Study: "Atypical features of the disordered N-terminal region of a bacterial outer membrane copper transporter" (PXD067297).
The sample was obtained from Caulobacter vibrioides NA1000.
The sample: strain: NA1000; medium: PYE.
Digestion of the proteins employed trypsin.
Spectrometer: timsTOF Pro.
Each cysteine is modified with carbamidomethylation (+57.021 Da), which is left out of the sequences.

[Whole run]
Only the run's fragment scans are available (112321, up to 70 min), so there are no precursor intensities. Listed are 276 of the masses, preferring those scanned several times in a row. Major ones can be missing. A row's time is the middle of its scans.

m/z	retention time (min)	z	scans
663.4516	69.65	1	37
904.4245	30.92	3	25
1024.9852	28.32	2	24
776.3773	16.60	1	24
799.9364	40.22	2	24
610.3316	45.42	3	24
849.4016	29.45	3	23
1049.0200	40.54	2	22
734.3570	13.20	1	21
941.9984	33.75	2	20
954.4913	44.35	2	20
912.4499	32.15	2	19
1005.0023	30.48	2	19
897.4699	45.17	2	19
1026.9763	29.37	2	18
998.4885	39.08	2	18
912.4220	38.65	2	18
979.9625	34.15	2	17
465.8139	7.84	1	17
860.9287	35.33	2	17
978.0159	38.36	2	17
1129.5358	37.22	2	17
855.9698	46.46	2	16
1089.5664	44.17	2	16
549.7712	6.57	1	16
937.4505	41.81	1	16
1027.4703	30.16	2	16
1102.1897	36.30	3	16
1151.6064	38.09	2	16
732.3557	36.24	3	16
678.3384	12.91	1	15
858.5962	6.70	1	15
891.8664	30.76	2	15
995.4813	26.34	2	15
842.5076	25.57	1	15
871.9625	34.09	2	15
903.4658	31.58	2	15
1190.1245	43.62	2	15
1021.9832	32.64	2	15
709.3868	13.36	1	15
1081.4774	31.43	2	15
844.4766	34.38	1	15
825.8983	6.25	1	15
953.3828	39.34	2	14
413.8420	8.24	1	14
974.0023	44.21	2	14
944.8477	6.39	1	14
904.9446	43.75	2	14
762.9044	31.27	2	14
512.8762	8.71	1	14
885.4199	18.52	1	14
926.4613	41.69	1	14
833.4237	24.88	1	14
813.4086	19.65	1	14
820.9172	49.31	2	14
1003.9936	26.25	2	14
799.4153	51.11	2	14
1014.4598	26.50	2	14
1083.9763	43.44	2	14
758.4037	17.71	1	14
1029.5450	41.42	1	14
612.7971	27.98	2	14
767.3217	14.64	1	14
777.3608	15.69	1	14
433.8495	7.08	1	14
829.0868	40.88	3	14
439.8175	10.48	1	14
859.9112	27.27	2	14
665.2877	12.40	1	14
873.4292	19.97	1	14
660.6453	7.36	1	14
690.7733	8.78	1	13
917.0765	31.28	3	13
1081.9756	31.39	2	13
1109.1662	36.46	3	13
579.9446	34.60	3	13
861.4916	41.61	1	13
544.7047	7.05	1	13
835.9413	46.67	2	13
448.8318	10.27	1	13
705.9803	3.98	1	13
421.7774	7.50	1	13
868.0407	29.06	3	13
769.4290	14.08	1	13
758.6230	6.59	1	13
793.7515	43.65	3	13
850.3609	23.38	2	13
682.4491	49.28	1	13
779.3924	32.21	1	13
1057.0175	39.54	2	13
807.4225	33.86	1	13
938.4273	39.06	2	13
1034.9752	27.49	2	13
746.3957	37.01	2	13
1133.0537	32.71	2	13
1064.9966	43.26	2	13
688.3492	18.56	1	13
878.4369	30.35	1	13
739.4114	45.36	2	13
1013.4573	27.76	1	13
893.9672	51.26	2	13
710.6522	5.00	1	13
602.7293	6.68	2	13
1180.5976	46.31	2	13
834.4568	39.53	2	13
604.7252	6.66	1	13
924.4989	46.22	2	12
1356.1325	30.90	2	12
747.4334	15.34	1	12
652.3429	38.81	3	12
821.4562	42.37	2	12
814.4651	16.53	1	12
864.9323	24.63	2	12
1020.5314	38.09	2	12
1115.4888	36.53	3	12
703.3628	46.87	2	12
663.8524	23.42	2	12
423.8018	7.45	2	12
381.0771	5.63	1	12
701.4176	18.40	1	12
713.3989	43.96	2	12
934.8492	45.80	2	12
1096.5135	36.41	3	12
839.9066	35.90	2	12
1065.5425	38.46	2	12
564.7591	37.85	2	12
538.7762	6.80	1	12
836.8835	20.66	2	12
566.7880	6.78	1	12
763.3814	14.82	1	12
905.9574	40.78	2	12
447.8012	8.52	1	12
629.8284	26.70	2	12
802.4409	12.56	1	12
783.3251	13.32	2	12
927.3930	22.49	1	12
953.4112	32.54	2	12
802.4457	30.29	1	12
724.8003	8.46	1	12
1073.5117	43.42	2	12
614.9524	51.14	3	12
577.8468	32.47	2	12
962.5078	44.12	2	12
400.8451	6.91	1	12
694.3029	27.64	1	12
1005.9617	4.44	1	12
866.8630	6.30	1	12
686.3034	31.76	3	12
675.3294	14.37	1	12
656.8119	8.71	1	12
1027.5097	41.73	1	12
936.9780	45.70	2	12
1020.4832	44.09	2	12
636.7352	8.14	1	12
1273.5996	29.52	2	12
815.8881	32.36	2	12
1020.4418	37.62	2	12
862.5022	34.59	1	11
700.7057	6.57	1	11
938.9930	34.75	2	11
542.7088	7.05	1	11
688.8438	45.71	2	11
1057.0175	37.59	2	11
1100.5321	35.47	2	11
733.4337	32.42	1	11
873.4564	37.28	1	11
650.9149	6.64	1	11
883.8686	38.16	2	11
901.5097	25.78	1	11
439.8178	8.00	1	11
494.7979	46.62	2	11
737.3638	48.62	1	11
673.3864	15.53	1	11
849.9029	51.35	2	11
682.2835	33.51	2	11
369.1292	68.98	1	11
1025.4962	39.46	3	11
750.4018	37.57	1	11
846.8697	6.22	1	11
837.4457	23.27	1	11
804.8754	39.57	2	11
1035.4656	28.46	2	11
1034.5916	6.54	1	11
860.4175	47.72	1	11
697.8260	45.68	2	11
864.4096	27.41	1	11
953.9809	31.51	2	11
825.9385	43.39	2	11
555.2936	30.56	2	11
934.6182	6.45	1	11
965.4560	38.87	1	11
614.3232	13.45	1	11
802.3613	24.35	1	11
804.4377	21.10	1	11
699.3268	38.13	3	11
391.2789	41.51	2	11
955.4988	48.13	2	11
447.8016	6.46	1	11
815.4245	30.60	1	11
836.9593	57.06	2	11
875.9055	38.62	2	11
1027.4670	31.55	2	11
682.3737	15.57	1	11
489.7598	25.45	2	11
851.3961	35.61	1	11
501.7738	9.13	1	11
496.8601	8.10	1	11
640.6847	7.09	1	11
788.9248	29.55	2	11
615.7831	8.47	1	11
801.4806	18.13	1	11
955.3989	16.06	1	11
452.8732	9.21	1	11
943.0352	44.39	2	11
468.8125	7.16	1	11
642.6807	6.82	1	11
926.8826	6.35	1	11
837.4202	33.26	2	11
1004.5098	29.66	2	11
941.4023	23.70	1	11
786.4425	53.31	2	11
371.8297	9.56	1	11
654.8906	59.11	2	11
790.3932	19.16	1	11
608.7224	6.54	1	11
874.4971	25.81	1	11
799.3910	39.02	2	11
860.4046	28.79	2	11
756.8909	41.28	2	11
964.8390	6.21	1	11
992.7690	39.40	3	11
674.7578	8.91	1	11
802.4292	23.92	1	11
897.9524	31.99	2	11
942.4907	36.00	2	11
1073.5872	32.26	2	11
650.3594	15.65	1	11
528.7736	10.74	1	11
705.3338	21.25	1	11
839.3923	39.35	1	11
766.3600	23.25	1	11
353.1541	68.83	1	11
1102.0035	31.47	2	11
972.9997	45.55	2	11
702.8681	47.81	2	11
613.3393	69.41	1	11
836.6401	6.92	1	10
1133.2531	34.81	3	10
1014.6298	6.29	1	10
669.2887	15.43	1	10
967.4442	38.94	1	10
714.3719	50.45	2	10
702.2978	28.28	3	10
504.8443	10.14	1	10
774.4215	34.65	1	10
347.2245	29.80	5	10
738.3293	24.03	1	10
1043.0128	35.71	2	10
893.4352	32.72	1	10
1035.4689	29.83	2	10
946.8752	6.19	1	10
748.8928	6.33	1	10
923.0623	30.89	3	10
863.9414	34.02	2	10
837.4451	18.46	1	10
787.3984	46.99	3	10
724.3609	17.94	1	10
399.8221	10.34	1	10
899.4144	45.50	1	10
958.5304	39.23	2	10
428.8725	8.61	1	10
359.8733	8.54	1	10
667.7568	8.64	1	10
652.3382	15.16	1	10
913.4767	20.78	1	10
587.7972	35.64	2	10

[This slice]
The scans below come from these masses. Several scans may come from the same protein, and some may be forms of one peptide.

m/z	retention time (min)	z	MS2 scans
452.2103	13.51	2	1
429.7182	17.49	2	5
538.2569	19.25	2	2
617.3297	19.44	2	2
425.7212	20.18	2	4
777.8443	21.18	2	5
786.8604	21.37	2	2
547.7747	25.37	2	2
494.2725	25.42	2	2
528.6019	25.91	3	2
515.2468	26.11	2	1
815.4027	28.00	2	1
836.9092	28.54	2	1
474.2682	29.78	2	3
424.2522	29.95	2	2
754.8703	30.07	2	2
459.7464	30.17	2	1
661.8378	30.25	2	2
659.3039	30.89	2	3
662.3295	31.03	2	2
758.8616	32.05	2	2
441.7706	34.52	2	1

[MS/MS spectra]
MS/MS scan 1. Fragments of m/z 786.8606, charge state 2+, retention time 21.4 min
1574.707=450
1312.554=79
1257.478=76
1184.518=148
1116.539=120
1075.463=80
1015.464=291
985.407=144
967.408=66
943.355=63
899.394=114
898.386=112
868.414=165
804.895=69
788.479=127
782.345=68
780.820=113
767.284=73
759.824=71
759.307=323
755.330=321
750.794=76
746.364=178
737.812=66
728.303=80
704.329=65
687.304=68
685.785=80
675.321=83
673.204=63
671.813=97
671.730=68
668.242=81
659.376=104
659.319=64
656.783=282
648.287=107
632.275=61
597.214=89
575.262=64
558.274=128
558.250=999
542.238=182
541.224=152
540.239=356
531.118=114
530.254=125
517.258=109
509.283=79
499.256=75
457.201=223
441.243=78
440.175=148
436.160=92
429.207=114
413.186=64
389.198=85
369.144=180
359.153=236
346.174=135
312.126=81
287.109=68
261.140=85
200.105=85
Match: AQEQTPGDASAQQLE
How sure: 0.99
Next best: none in contention
Peak assignments:
mz,ion
261.140,y2
389.198,y3
517.258,y4
675.321,y6
746.364,y7
1015.464,y10
200.105,b2
457.201,b4
558.250,b5
898.386,b9
985.407,b10
1184.518,b12
1312.554,b13
499.256,y4-H2O
440.175,b4-NH3
540.239,b5-H2O
541.224,b5-NH3
967.408,b10-H2O
429.207,a4
530.254,a5
359.153,internal EQT
441.243,internal AQQL
899.394,b9 isotope

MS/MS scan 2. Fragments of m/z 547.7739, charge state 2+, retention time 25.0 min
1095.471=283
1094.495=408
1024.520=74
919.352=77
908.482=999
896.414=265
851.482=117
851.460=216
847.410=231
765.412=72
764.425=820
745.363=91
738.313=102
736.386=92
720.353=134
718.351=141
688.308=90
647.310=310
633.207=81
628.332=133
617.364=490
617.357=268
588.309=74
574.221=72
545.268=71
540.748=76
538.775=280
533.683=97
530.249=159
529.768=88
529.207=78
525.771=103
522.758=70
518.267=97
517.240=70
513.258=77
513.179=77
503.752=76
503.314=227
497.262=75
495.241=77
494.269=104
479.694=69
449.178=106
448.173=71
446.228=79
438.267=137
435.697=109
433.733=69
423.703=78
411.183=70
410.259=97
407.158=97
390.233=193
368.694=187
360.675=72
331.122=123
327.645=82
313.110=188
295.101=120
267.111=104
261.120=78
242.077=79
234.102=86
Match: ADGSFNITAAK
How sure: 0.99
Next best: none in contention
Peak assignments:
mz,ion
390.233,y4
503.314,y5
617.364,y6
764.425,y7
851.460,y8
908.482,y9
331.122,b4
446.228,y9-NH3 2+
503.752,y10-NH3 2+
313.110,b4-H2O
574.221,b6-H2O
538.775,p-H2O 2+

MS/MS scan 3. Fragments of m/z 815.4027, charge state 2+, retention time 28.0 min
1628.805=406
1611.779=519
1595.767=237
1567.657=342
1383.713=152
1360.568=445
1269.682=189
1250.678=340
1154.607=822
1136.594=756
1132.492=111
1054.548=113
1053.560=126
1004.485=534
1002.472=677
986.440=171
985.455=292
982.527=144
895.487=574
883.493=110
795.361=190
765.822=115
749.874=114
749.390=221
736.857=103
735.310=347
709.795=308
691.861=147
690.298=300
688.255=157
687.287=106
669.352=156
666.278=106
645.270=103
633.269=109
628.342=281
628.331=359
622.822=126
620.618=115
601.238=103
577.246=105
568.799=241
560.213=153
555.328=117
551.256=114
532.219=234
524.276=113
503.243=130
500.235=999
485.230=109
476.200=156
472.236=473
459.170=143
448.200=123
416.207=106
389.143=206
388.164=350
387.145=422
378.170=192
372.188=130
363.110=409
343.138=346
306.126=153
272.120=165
Match: AAEDLKPGLSATIDND
How sure: 0.99
Next best: none in contention
Peak assignments:
mz,ion
363.110,y3
476.200,y4
577.246,y5
735.310,y7
1002.472,y10
272.120,b3
387.145,b4
500.235,b5
628.331,b6
895.487,b9
982.527,b10
1053.560,b11
1154.607,b12
691.861,b14 2+
459.170,y4-NH3
560.213,y5-NH3
985.455,y10-NH3
1136.594,b12-H2O
568.799,b12-H2O 2+
1250.678,b13-NH3

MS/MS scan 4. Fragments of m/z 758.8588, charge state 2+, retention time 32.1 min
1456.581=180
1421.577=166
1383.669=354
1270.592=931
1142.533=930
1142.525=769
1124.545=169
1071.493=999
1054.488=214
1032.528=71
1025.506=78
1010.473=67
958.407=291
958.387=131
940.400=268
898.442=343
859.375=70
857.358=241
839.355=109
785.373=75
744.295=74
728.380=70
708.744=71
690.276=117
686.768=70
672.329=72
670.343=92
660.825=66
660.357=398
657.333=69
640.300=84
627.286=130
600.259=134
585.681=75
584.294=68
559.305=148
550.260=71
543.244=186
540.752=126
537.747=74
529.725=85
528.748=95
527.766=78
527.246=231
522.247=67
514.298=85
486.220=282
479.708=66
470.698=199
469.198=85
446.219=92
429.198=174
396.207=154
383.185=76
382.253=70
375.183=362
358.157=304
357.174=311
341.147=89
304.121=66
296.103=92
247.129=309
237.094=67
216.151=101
Match: LGGEEGGEQTLAQLD
How sure: 0.99
Next best: none in contention
Peak assignments:
mz,ion
247.129,y2
375.183,y3
446.219,y4
559.305,y5
660.357,y6
357.174,b4
486.220,b5
543.244,b6
600.259,b7
857.358,b9
958.407,b10
1071.493,b11
1142.533,b12
1270.592,b13
1383.669,b14
358.157,y3-NH3
429.198,y4-NH3
839.355,b9-H2O
940.400,b10-H2O
1054.488,b11-NH3

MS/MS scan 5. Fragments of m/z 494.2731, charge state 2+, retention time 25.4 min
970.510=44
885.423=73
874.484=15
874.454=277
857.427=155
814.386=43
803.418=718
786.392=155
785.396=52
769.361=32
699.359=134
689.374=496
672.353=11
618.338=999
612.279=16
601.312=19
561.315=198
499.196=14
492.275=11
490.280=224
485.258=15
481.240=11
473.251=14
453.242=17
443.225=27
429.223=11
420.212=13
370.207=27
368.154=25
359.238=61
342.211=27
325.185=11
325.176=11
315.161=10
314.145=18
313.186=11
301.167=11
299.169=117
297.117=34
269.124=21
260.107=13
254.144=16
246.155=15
Match: LANAGAMLAR
How sure: 0.99
Next best: none in contention
Peak assignments:
mz,ion
246.155,y2
359.238,y3
490.280,y4
561.315,y5
618.338,y6
689.374,y7
803.418,y8
874.454,y9
299.169,b3
370.207,b4
342.211,y3-NH3
473.251,y4-NH3
601.312,y6-NH3
672.353,y7-NH3
786.392,y8-NH3
857.427,y9-NH3
481.240,b6-NH3
612.279,b7-NH3
260.107,internal GAM
314.145,internal ANAG

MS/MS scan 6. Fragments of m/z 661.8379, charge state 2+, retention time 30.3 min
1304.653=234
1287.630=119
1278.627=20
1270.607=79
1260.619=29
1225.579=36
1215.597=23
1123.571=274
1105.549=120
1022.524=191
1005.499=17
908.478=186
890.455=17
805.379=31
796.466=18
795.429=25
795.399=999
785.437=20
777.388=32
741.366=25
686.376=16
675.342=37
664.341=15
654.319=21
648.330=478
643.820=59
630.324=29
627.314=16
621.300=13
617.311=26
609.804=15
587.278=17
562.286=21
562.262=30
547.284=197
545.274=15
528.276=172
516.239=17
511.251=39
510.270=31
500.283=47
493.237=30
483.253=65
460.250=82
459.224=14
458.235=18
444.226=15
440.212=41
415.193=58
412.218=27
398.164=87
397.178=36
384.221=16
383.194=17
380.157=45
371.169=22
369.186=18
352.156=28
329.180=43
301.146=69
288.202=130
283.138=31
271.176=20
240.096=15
Match: AQTNIFTSGDIR
How sure: 0.99
Next best: none in contention
Peak assignments:
mz,ion
288.202,y2
460.250,y4
547.284,y5
648.330,y6
795.399,y7
908.478,y8
1022.524,y9
1123.571,y10
562.286,y10 2+
301.146,b3
415.193,b4
528.276,b5
675.342,b6
271.176,y2-NH3
630.324,y6-H2O
777.388,y7-H2O
1005.499,y9-NH3
1105.549,y10-H2O
617.311,y11-H2O 2+
283.138,b3-H2O
397.178,b4-H2O
398.164,b4-NH3
510.270,b5-H2O
511.251,b5-NH3
500.283,a5
329.180,internal TNI

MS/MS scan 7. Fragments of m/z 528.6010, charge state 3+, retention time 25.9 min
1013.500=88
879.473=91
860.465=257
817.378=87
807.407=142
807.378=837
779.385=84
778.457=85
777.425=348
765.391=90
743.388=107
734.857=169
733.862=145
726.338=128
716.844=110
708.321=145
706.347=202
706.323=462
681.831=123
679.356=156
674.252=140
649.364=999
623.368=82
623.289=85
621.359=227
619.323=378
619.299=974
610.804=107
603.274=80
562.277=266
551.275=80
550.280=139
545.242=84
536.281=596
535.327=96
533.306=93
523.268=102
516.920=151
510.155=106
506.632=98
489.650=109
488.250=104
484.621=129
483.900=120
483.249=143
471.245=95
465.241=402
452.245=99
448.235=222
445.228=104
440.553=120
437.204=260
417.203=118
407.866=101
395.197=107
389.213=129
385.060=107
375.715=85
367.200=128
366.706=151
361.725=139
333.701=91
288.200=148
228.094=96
Match: VDLHAIQTSGNCIR
How sure: 0.99
Next best: none in contention
Peak assignments:
mz,ion
288.200,y2
448.235,y3
562.277,y4
619.299,y5
706.323,y6
807.378,y7
465.241,b4
536.281,b5
649.364,b6
777.425,b7
389.213,b7 2+
483.249,b9 2+
545.242,y4-NH3
551.275,y10-H2O 2+
733.862,y13-H2O 2+
860.465,b8-H2O

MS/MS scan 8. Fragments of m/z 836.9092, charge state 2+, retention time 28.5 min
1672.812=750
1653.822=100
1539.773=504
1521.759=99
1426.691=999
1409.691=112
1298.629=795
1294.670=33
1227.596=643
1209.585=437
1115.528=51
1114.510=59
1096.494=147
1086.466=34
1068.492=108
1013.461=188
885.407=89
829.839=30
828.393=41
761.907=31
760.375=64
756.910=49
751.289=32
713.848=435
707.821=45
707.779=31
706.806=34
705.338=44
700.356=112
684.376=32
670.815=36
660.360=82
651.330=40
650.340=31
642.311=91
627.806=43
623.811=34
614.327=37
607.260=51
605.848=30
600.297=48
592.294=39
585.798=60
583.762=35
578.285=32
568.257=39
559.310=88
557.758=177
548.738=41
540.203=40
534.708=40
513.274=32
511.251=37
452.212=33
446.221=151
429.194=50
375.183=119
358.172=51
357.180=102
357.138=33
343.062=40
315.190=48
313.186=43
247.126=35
Compared with scan 4, the neutral mass is about 156.10 Da heavier. Shared peaks include scan 4's y2, y3, y4, y5 and y6. Moved by the same mass: scan 4's b4 to 513.274 (b5 here), b5 to 642.311 (b6 here), b9 to 1013.461 (b10 here), b10 to 1114.510 (b11 here), b11 to 1227.596 (b12 here).
Match: RLGGEEGGEQTLAQLD
How sure: 0.99
Next best: none in contention
Peak assignments:
mz,ion
247.126,y2
375.183,y3
446.221,y4
559.310,y5
660.360,y6
513.274,b5
642.311,b6
885.407,b9
1013.461,b10
1114.510,b11
557.758,b11 2+
1227.596,b12
1298.629,b13
1426.691,b14
713.848,b14 2+
1539.773,b15
357.180,y3-H2O
429.194,y4-NH3
1096.494,b11-H2O
1209.585,b12-H2O
705.338,b14-NH3 2+
1521.759,b15-H2O
614.327,a6
828.393,p-NH3 2+
1672.812,p
313.186,internal LAQ

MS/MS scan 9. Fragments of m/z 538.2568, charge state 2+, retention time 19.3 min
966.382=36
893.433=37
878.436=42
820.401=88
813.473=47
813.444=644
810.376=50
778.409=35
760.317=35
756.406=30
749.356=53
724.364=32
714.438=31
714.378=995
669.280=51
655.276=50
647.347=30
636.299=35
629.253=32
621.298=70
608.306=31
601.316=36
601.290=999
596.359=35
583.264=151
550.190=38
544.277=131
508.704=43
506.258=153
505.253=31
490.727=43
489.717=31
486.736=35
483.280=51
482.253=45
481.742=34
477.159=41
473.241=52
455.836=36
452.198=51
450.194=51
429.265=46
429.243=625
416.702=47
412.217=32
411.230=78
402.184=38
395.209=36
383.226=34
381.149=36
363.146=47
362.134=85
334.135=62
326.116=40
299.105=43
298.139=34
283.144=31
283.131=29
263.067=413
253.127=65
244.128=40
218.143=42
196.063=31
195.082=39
Match: DM[Oxidation]VLGDPNAK
How sure: 0.99
Next best: none in contention
Peak assignments:
mz,ion
429.243,y4
544.277,y5
601.290,y6
714.378,y7
813.444,y8
263.067,b2
362.134,b3
411.230,y4-H2O
412.217,y4-NH3
298.139,b3-CH4SO
629.253,b6-H2O
506.258,p-CH4SO 2+

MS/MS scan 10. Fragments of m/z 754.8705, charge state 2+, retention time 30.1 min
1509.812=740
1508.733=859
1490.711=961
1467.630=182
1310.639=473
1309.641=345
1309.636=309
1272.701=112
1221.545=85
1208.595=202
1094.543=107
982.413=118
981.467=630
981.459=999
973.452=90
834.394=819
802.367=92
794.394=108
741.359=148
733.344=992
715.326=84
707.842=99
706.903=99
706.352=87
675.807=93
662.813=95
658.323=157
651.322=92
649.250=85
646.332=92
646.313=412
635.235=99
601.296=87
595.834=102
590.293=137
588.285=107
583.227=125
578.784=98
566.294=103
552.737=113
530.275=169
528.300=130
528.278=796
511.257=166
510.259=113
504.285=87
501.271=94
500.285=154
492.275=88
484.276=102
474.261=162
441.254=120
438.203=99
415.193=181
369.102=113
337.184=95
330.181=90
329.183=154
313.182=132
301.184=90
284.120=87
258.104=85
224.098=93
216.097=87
Compared with scan 6, this peptide measures about 186.07 Da heavier. The peaks in common include that scan's b4 and b5. Moved by the same mass: that scan's y2 to 474.261 (y4 here), y4 to 646.313 (y6 here), y5 to 733.344 (y7 here), y6 to 834.394 (y8 here), y7 to 981.467 (y9 here).
Match: AQTNIFTSGDIRGE
How sure: 0.99
Next best: none in contention
Peak assignments:
mz,ion
474.261,y4
646.313,y6
733.344,y7
834.394,y8
981.467,y9
1094.543,y10
1208.595,y11
1309.636,y12
415.193,b4
528.278,b5
715.326,y7-H2O
284.120,b3-NH3
510.259,b5-H2O
511.257,b5-NH3
658.323,b6-NH3
500.285,a5
1508.733,p
329.183,internal TNI
1310.639,y12 isotope

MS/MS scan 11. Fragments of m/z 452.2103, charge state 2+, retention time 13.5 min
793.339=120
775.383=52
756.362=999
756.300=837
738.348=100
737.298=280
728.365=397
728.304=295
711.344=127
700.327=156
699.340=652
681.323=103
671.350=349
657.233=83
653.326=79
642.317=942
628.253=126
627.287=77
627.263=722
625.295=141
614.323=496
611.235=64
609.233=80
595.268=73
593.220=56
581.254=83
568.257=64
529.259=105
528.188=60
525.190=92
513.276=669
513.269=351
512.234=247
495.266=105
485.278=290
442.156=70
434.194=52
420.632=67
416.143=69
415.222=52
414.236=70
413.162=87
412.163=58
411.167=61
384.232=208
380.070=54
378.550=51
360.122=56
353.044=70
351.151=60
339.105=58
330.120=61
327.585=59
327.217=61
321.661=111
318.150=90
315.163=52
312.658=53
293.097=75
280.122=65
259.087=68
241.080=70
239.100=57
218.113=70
Match: RLGGEEGGE
How sure: 0.98
Next best: none in contention
Peak assignments:
mz,ion
327.217,b3
384.232,b4
513.276,b5
642.317,b6
321.661,b6 2+
699.340,b7
756.362,b8
495.266,b5-H2O
625.295,b6-NH3
312.658,b6-H2O 2+
681.323,b7-H2O
738.348,b8-H2O
485.278,a5
614.323,a6
728.365,a8

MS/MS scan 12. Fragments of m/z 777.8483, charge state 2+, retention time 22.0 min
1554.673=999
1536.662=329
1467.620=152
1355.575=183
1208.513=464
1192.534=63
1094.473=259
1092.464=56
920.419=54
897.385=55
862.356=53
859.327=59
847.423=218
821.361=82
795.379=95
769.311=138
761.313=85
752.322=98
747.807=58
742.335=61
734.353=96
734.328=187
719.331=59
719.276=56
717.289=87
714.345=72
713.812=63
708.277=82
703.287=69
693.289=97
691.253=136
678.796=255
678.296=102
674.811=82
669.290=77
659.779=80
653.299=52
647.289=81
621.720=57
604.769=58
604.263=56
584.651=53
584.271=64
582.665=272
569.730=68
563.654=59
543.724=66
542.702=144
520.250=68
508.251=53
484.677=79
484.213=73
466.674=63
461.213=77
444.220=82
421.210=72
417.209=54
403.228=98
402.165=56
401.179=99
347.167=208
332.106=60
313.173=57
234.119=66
Match: AQFNSCLSDENAAK
How sure: 0.99
Next best: none in contention
Peak assignments:
mz,ion
403.228,y4
647.289,y6
734.328,y7
847.423,y8
1094.473,y10
1208.513,y11
604.769,y11 2+
1355.575,y12
678.296,y12 2+
742.335,y13 2+
347.167,b3
461.213,b4
708.277,b6
821.361,b7
669.290,y12-H2O 2+
691.253,b6-NH3
1554.673,p
332.106,internal SDE

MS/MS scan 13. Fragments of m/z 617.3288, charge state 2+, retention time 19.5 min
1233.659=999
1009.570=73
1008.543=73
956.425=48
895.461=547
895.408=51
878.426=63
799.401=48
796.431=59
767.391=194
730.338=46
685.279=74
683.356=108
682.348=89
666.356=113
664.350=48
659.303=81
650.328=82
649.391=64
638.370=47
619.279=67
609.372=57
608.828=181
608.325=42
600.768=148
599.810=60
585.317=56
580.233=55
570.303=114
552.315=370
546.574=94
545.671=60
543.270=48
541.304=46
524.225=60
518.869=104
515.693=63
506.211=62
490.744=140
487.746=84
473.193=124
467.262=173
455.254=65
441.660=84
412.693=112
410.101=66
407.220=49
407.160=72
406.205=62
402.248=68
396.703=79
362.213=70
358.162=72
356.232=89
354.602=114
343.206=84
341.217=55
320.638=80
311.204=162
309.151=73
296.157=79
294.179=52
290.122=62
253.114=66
Match: GPALQTNPNPPK
How sure: 0.99
Next best: none in contention
Peak assignments:
mz,ion
341.217,y3
455.254,y4
552.315,y5
666.356,y6
767.391,y7
895.461,y8
1008.543,y9
467.262,b5
682.348,b7
878.426,y8-NH3
608.325,p-H2O 2+
1233.659,p
406.205,internal PNPP

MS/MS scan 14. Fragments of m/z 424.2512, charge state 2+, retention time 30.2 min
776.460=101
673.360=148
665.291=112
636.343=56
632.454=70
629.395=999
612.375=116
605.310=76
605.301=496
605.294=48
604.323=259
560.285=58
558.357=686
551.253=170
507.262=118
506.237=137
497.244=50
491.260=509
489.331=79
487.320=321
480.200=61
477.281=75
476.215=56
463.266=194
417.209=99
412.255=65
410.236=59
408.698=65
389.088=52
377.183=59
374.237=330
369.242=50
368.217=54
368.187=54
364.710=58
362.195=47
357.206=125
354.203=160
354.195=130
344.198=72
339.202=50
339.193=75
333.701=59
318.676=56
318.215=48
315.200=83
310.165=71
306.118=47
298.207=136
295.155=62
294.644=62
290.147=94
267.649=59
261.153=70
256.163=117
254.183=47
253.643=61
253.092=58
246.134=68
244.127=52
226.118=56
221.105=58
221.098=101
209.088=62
Match: AFAAILNK
How sure: 0.99
Next best: none in contention
Peak assignments:
mz,ion
261.153,y2
374.237,y3
487.320,y4
558.357,y5
629.395,y6
315.200,y6 2+
776.460,y7
290.147,b3
244.127,y2-NH3
357.206,y3-NH3
256.163,internal AAI
412.255,internal AILN

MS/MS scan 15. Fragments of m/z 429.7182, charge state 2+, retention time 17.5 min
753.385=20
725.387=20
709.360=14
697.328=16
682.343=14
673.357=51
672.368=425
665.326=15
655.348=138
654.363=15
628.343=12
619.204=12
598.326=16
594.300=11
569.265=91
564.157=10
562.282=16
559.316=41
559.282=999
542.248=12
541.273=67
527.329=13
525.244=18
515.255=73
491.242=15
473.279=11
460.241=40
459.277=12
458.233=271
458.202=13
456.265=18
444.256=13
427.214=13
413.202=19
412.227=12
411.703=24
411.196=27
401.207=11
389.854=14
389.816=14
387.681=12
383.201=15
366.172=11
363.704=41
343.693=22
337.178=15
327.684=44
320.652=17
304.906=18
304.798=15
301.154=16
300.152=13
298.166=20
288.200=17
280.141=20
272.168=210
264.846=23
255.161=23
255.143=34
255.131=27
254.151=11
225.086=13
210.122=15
Match: DALTGEPR
How sure: 0.99
Next best: none in contention
Peak assignments:
mz,ion
272.168,y2
559.282,y5
280.141,y5 2+
672.368,y6
300.152,b3
401.207,b4
458.233,b5
255.143,y2-NH3
383.201,y3-H2O
541.273,y5-H2O
542.248,y5-NH3
654.363,y6-H2O
655.348,y6-NH3
327.684,y6-H2O 2+
725.387,y7-H2O
569.265,b6-H2O

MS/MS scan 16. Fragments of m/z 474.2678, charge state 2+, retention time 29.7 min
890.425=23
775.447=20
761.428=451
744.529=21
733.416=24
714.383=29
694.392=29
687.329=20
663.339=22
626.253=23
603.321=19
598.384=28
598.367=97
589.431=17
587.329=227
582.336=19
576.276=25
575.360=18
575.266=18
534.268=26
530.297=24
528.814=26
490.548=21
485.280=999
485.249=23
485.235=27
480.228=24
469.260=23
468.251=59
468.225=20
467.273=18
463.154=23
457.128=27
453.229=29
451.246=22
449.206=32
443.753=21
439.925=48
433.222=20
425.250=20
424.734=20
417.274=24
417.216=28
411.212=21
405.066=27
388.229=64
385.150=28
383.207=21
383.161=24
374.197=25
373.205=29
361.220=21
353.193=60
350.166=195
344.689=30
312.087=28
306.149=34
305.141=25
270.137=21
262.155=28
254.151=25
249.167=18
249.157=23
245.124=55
Match: SVYIPGVGR
How sure: 0.99
Next best: none in contention
Peak assignments:
mz,ion
388.229,y4
485.280,y5
598.367,y6
761.428,y7
350.166,b3
468.251,y5-NH3
254.151,internal PGV

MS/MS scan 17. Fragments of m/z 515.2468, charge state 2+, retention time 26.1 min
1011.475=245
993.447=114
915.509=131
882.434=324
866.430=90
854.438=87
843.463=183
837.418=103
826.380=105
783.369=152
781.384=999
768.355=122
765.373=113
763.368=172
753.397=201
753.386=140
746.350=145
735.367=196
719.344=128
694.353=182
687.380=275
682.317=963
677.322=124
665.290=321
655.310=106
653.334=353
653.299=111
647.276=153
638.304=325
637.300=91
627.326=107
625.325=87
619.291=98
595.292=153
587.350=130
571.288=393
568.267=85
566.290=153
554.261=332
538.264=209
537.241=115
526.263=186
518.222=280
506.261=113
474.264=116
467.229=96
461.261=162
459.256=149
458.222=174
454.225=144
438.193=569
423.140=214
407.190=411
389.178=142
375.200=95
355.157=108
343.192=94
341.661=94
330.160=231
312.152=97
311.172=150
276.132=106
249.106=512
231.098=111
Match: DKYFQVTE
How sure: 0.95
Next best: none in contention
Peak assignments:
mz,ion
249.106,y2
407.190,b3
554.261,b4
682.317,b5
341.661,b5 2+
781.384,b6
882.434,b7
231.098,y2-H2O
330.160,y3-H2O
458.222,y4-H2O
768.355,y6-H2O
389.178,b3-H2O
665.290,b5-NH3
763.368,b6-H2O
526.263,a4
753.386,a6
854.438,a7
375.200,internal FQV
538.264,internal YFQV

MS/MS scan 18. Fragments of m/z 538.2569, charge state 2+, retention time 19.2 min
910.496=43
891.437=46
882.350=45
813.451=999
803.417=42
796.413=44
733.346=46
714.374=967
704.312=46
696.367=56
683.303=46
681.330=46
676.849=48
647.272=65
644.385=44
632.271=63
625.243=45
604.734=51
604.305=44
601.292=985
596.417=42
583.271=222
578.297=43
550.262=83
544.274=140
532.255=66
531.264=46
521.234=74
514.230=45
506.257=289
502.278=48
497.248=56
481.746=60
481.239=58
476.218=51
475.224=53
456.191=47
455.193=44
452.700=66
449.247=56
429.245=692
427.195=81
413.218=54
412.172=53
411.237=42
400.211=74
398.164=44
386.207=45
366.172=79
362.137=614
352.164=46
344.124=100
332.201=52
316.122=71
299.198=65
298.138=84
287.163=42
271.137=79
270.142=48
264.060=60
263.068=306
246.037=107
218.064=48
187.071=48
The same precursor as scan 9 and at about the same time. Shared peaks include that scan's b2, b3, y4, y5, y6, y7 and y8.
Match: DM[Oxidation]VLGDPNAK
How sure: 0.99
Next best: none in contention
Peak assignments:
mz,ion
429.245,y4
544.274,y5
601.292,y6
714.374,y7
813.451,y8
263.068,b2
362.137,b3
475.224,b4
647.272,b6
411.237,y4-H2O
696.367,y7-H2O
796.413,y8-NH3
298.138,b3-CH4SO
344.124,b3-H2O
514.230,b5-H2O
583.271,b6-CH4SO
506.257,p-CH4SO 2+
398.164,internal DPNA

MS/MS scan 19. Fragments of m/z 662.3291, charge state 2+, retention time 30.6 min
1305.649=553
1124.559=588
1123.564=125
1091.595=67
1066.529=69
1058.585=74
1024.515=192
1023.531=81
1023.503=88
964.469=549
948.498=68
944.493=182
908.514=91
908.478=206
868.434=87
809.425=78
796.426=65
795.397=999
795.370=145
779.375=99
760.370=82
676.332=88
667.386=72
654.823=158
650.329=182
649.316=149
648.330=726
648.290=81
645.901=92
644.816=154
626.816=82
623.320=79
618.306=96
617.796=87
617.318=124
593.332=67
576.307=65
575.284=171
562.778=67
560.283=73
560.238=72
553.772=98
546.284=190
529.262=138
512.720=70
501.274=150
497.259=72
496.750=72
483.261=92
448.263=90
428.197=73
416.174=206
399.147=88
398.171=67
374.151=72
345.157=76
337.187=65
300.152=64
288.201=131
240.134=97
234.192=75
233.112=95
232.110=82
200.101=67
Compared with scan 6, the neutral mass is about 0.98 Da heavier. The peaks in common include scan 6's y2, y6, y7 and y8. Shifted by that mass: scan 6's b4 to 416.174, b5 to 529.262, b6 to 676.332, y9 to 1023.503, y10 to 1124.559.
Match: AQTN[Deamidated]IFTSGDIR
How sure: 0.98
Next best: none in contention
Peak assignments:
mz,ion
288.201,y2
648.330,y6
795.397,y7
908.478,y8
1023.503,y9
1124.559,y10
562.778,y10 2+
626.816,y11 2+
200.101,b2
416.174,b4
529.262,b5
676.332,b6
553.772,y10-H2O 2+
617.796,y11-H2O 2+
618.306,y11-NH3 2+
398.171,b4-H2O
399.147,b4-NH3

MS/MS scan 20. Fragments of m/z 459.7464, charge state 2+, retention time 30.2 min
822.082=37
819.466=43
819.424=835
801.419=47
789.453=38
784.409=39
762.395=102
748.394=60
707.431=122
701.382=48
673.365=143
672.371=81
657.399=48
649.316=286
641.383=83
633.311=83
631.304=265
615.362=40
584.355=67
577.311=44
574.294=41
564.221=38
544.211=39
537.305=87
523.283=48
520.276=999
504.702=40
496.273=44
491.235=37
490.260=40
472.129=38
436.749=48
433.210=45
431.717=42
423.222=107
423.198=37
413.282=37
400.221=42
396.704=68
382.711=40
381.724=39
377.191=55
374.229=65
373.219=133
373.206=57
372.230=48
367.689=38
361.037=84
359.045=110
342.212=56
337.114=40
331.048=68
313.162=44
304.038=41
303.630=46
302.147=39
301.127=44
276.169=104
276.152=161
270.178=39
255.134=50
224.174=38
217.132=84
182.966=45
Match: VGLEPFKE
How sure: 0.99
Next best: none in contention
Peak assignments:
mz,ion
276.152,y2
423.222,y3
520.276,y4
649.316,y5
762.395,y6
819.424,y7
270.178,b3
496.273,b5
631.304,y5-H2O
801.419,y7-H2O
276.169,internal FK
373.219,internal PFK

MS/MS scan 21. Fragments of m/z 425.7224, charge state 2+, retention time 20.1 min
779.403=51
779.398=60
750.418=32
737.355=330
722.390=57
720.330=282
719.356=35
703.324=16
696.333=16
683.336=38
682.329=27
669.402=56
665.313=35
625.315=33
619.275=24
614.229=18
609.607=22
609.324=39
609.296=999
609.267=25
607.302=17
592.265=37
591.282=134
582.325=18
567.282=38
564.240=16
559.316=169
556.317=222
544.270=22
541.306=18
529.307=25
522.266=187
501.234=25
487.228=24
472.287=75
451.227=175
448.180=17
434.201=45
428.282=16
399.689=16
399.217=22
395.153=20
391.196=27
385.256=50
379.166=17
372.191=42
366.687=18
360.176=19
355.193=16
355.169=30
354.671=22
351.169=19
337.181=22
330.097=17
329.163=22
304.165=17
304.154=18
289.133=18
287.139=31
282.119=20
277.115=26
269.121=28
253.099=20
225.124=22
Match: AGYSSPIR
How sure: 0.90
Next best: none in contention
Peak assignments:
mz,ion
385.256,y3
472.287,y4
559.316,y5
722.390,y6
779.403,y7
379.166,b4
541.306,y5-H2O
448.180,b5-H2O

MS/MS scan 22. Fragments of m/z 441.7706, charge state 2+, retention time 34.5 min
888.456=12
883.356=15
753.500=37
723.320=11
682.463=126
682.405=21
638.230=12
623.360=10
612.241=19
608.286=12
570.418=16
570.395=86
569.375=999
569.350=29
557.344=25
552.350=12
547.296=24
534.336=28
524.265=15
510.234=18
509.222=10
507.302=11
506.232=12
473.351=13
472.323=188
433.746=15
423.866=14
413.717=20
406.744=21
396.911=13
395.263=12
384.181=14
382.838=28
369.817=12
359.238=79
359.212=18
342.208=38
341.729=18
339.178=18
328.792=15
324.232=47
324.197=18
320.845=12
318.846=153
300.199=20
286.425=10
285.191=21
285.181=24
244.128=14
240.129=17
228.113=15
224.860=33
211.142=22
Match: EALPILAR
How sure: 0.99
Next best: none in contention
Peak assignments:
mz,ion
359.238,y3
472.323,y4
569.375,y5
285.191,y5 2+
682.463,y6
341.729,y6 2+
753.500,y7
342.208,y3-NH3
552.350,y5-NH3
211.142,internal LP
395.263,internal ALPI

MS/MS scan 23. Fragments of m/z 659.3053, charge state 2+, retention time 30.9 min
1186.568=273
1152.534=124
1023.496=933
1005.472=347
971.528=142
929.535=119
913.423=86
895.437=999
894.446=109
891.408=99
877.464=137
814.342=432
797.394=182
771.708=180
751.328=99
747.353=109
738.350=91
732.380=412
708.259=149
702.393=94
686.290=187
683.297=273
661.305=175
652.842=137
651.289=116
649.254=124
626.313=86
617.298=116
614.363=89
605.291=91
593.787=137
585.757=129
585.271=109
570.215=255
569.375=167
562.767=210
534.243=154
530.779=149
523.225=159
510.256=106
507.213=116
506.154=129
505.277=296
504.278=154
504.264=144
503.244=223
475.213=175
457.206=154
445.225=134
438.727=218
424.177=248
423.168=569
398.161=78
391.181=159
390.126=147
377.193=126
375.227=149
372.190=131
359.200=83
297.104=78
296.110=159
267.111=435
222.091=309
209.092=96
Match: MYQYDLIDKE
How sure: 0.99
Next best: none in contention
Peak assignments:
mz,ion
391.181,y3
504.264,y4
732.380,y6
895.437,y7
1023.496,y8
1186.568,y9
593.787,y9 2+
423.168,b3
814.342,b6
503.244,y8-H2O 2+
585.271,y9-NH3 2+
1152.534,b9-H2O
570.215,internal YQYD

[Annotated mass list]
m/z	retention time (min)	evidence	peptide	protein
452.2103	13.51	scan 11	RLGGEEGGE	Thiol:disulfide interchange protein dsbA (A0A0H3C562)
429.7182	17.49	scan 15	DALTGEPR	Thiol:disulfide interchange protein dsbA (A0A0H3C562)
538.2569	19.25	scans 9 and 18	DM[Oxidation]VLGDPNAK	Thiol:disulfide interchange protein dsbA (A0A0H3C562)
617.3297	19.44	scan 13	GPALQTNPNPPK	DUF2170 domain-containing protein (A0A0H3C934)
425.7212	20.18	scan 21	AGYSSPIR	rlmN
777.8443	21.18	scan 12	AQFNSCLSDENAAK	Thiol:disulfide interchange protein dsbA (A0A0H3C562)
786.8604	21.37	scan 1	AQEQTPGDASAQQLE	cysI
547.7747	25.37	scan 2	ADGSFNITAAK	thrB
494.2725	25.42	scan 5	LANAGAMLAR	Thiol:disulfide interchange protein dsbA (A0A0H3C562)
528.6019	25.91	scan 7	VDLHAIQTSGNCIR	cysI
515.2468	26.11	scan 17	DKYFQVTE	Thiol:disulfide interchange protein dsbA (A0A0H3C562)
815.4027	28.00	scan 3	AAEDLKPGLSATIDND	thrB
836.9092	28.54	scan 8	RLGGEEGGEQTLAQLD	Thiol:disulfide interchange protein dsbA (A0A0H3C562)
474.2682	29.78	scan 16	SVYIPGVGR	rlmN
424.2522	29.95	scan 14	AFAAILNK	rlmN
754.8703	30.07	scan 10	AQTNIFTSGDIRGE	Thiol:disulfide interchange protein dsbA (A0A0H3C562)
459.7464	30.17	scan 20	VGLEPFKE	cysI
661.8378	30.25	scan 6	AQTNIFTSGDIR	Thiol:disulfide interchange protein dsbA (A0A0H3C562)
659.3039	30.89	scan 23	MYQYDLIDKE	cysI
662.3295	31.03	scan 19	AQTN[Deamidated]IFTSGDIR	Thiol:disulfide interchange protein dsbA (A0A0H3C562)
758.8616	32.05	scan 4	LGGEEGGEQTLAQLD	Thiol:disulfide interchange protein dsbA (A0A0H3C562)
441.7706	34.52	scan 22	EALPILAR	thrB

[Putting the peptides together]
- Scans 1, 7, 20 and 23: 4 peptides of Sulfite reductase, beta subunit (cysI, A0A0H3C5T3). These scans cover residues 1-10, 111-124, 343-357 and 538-545 of its 552 residues.
- Scans 2, 3 and 22: 3 peptides of Homoserine kinase (thrB, B8H4W6). These scans cover residues 158-173, 236-246 and 264-271 of its 317 residues.
- Scans 4, 5, 6, 8, 9, 10, 11, 12, 15, 17, 18 and 19: 10 peptides of Thiol:disulfide interchange protein dsbA (CCNA_00379, A0A0H3C562). These scans cover residues 32-41, 82-99, 104-111, 116-129, 142-155 and 181-196 of its 204 residues.
- Scans 14, 16 and 21: 3 peptides of Dual-specificity RNA methyltransferase RlmN (rlmN, B8GXM4). These scans cover residues 119-127 and 342-357 of its 404 residues.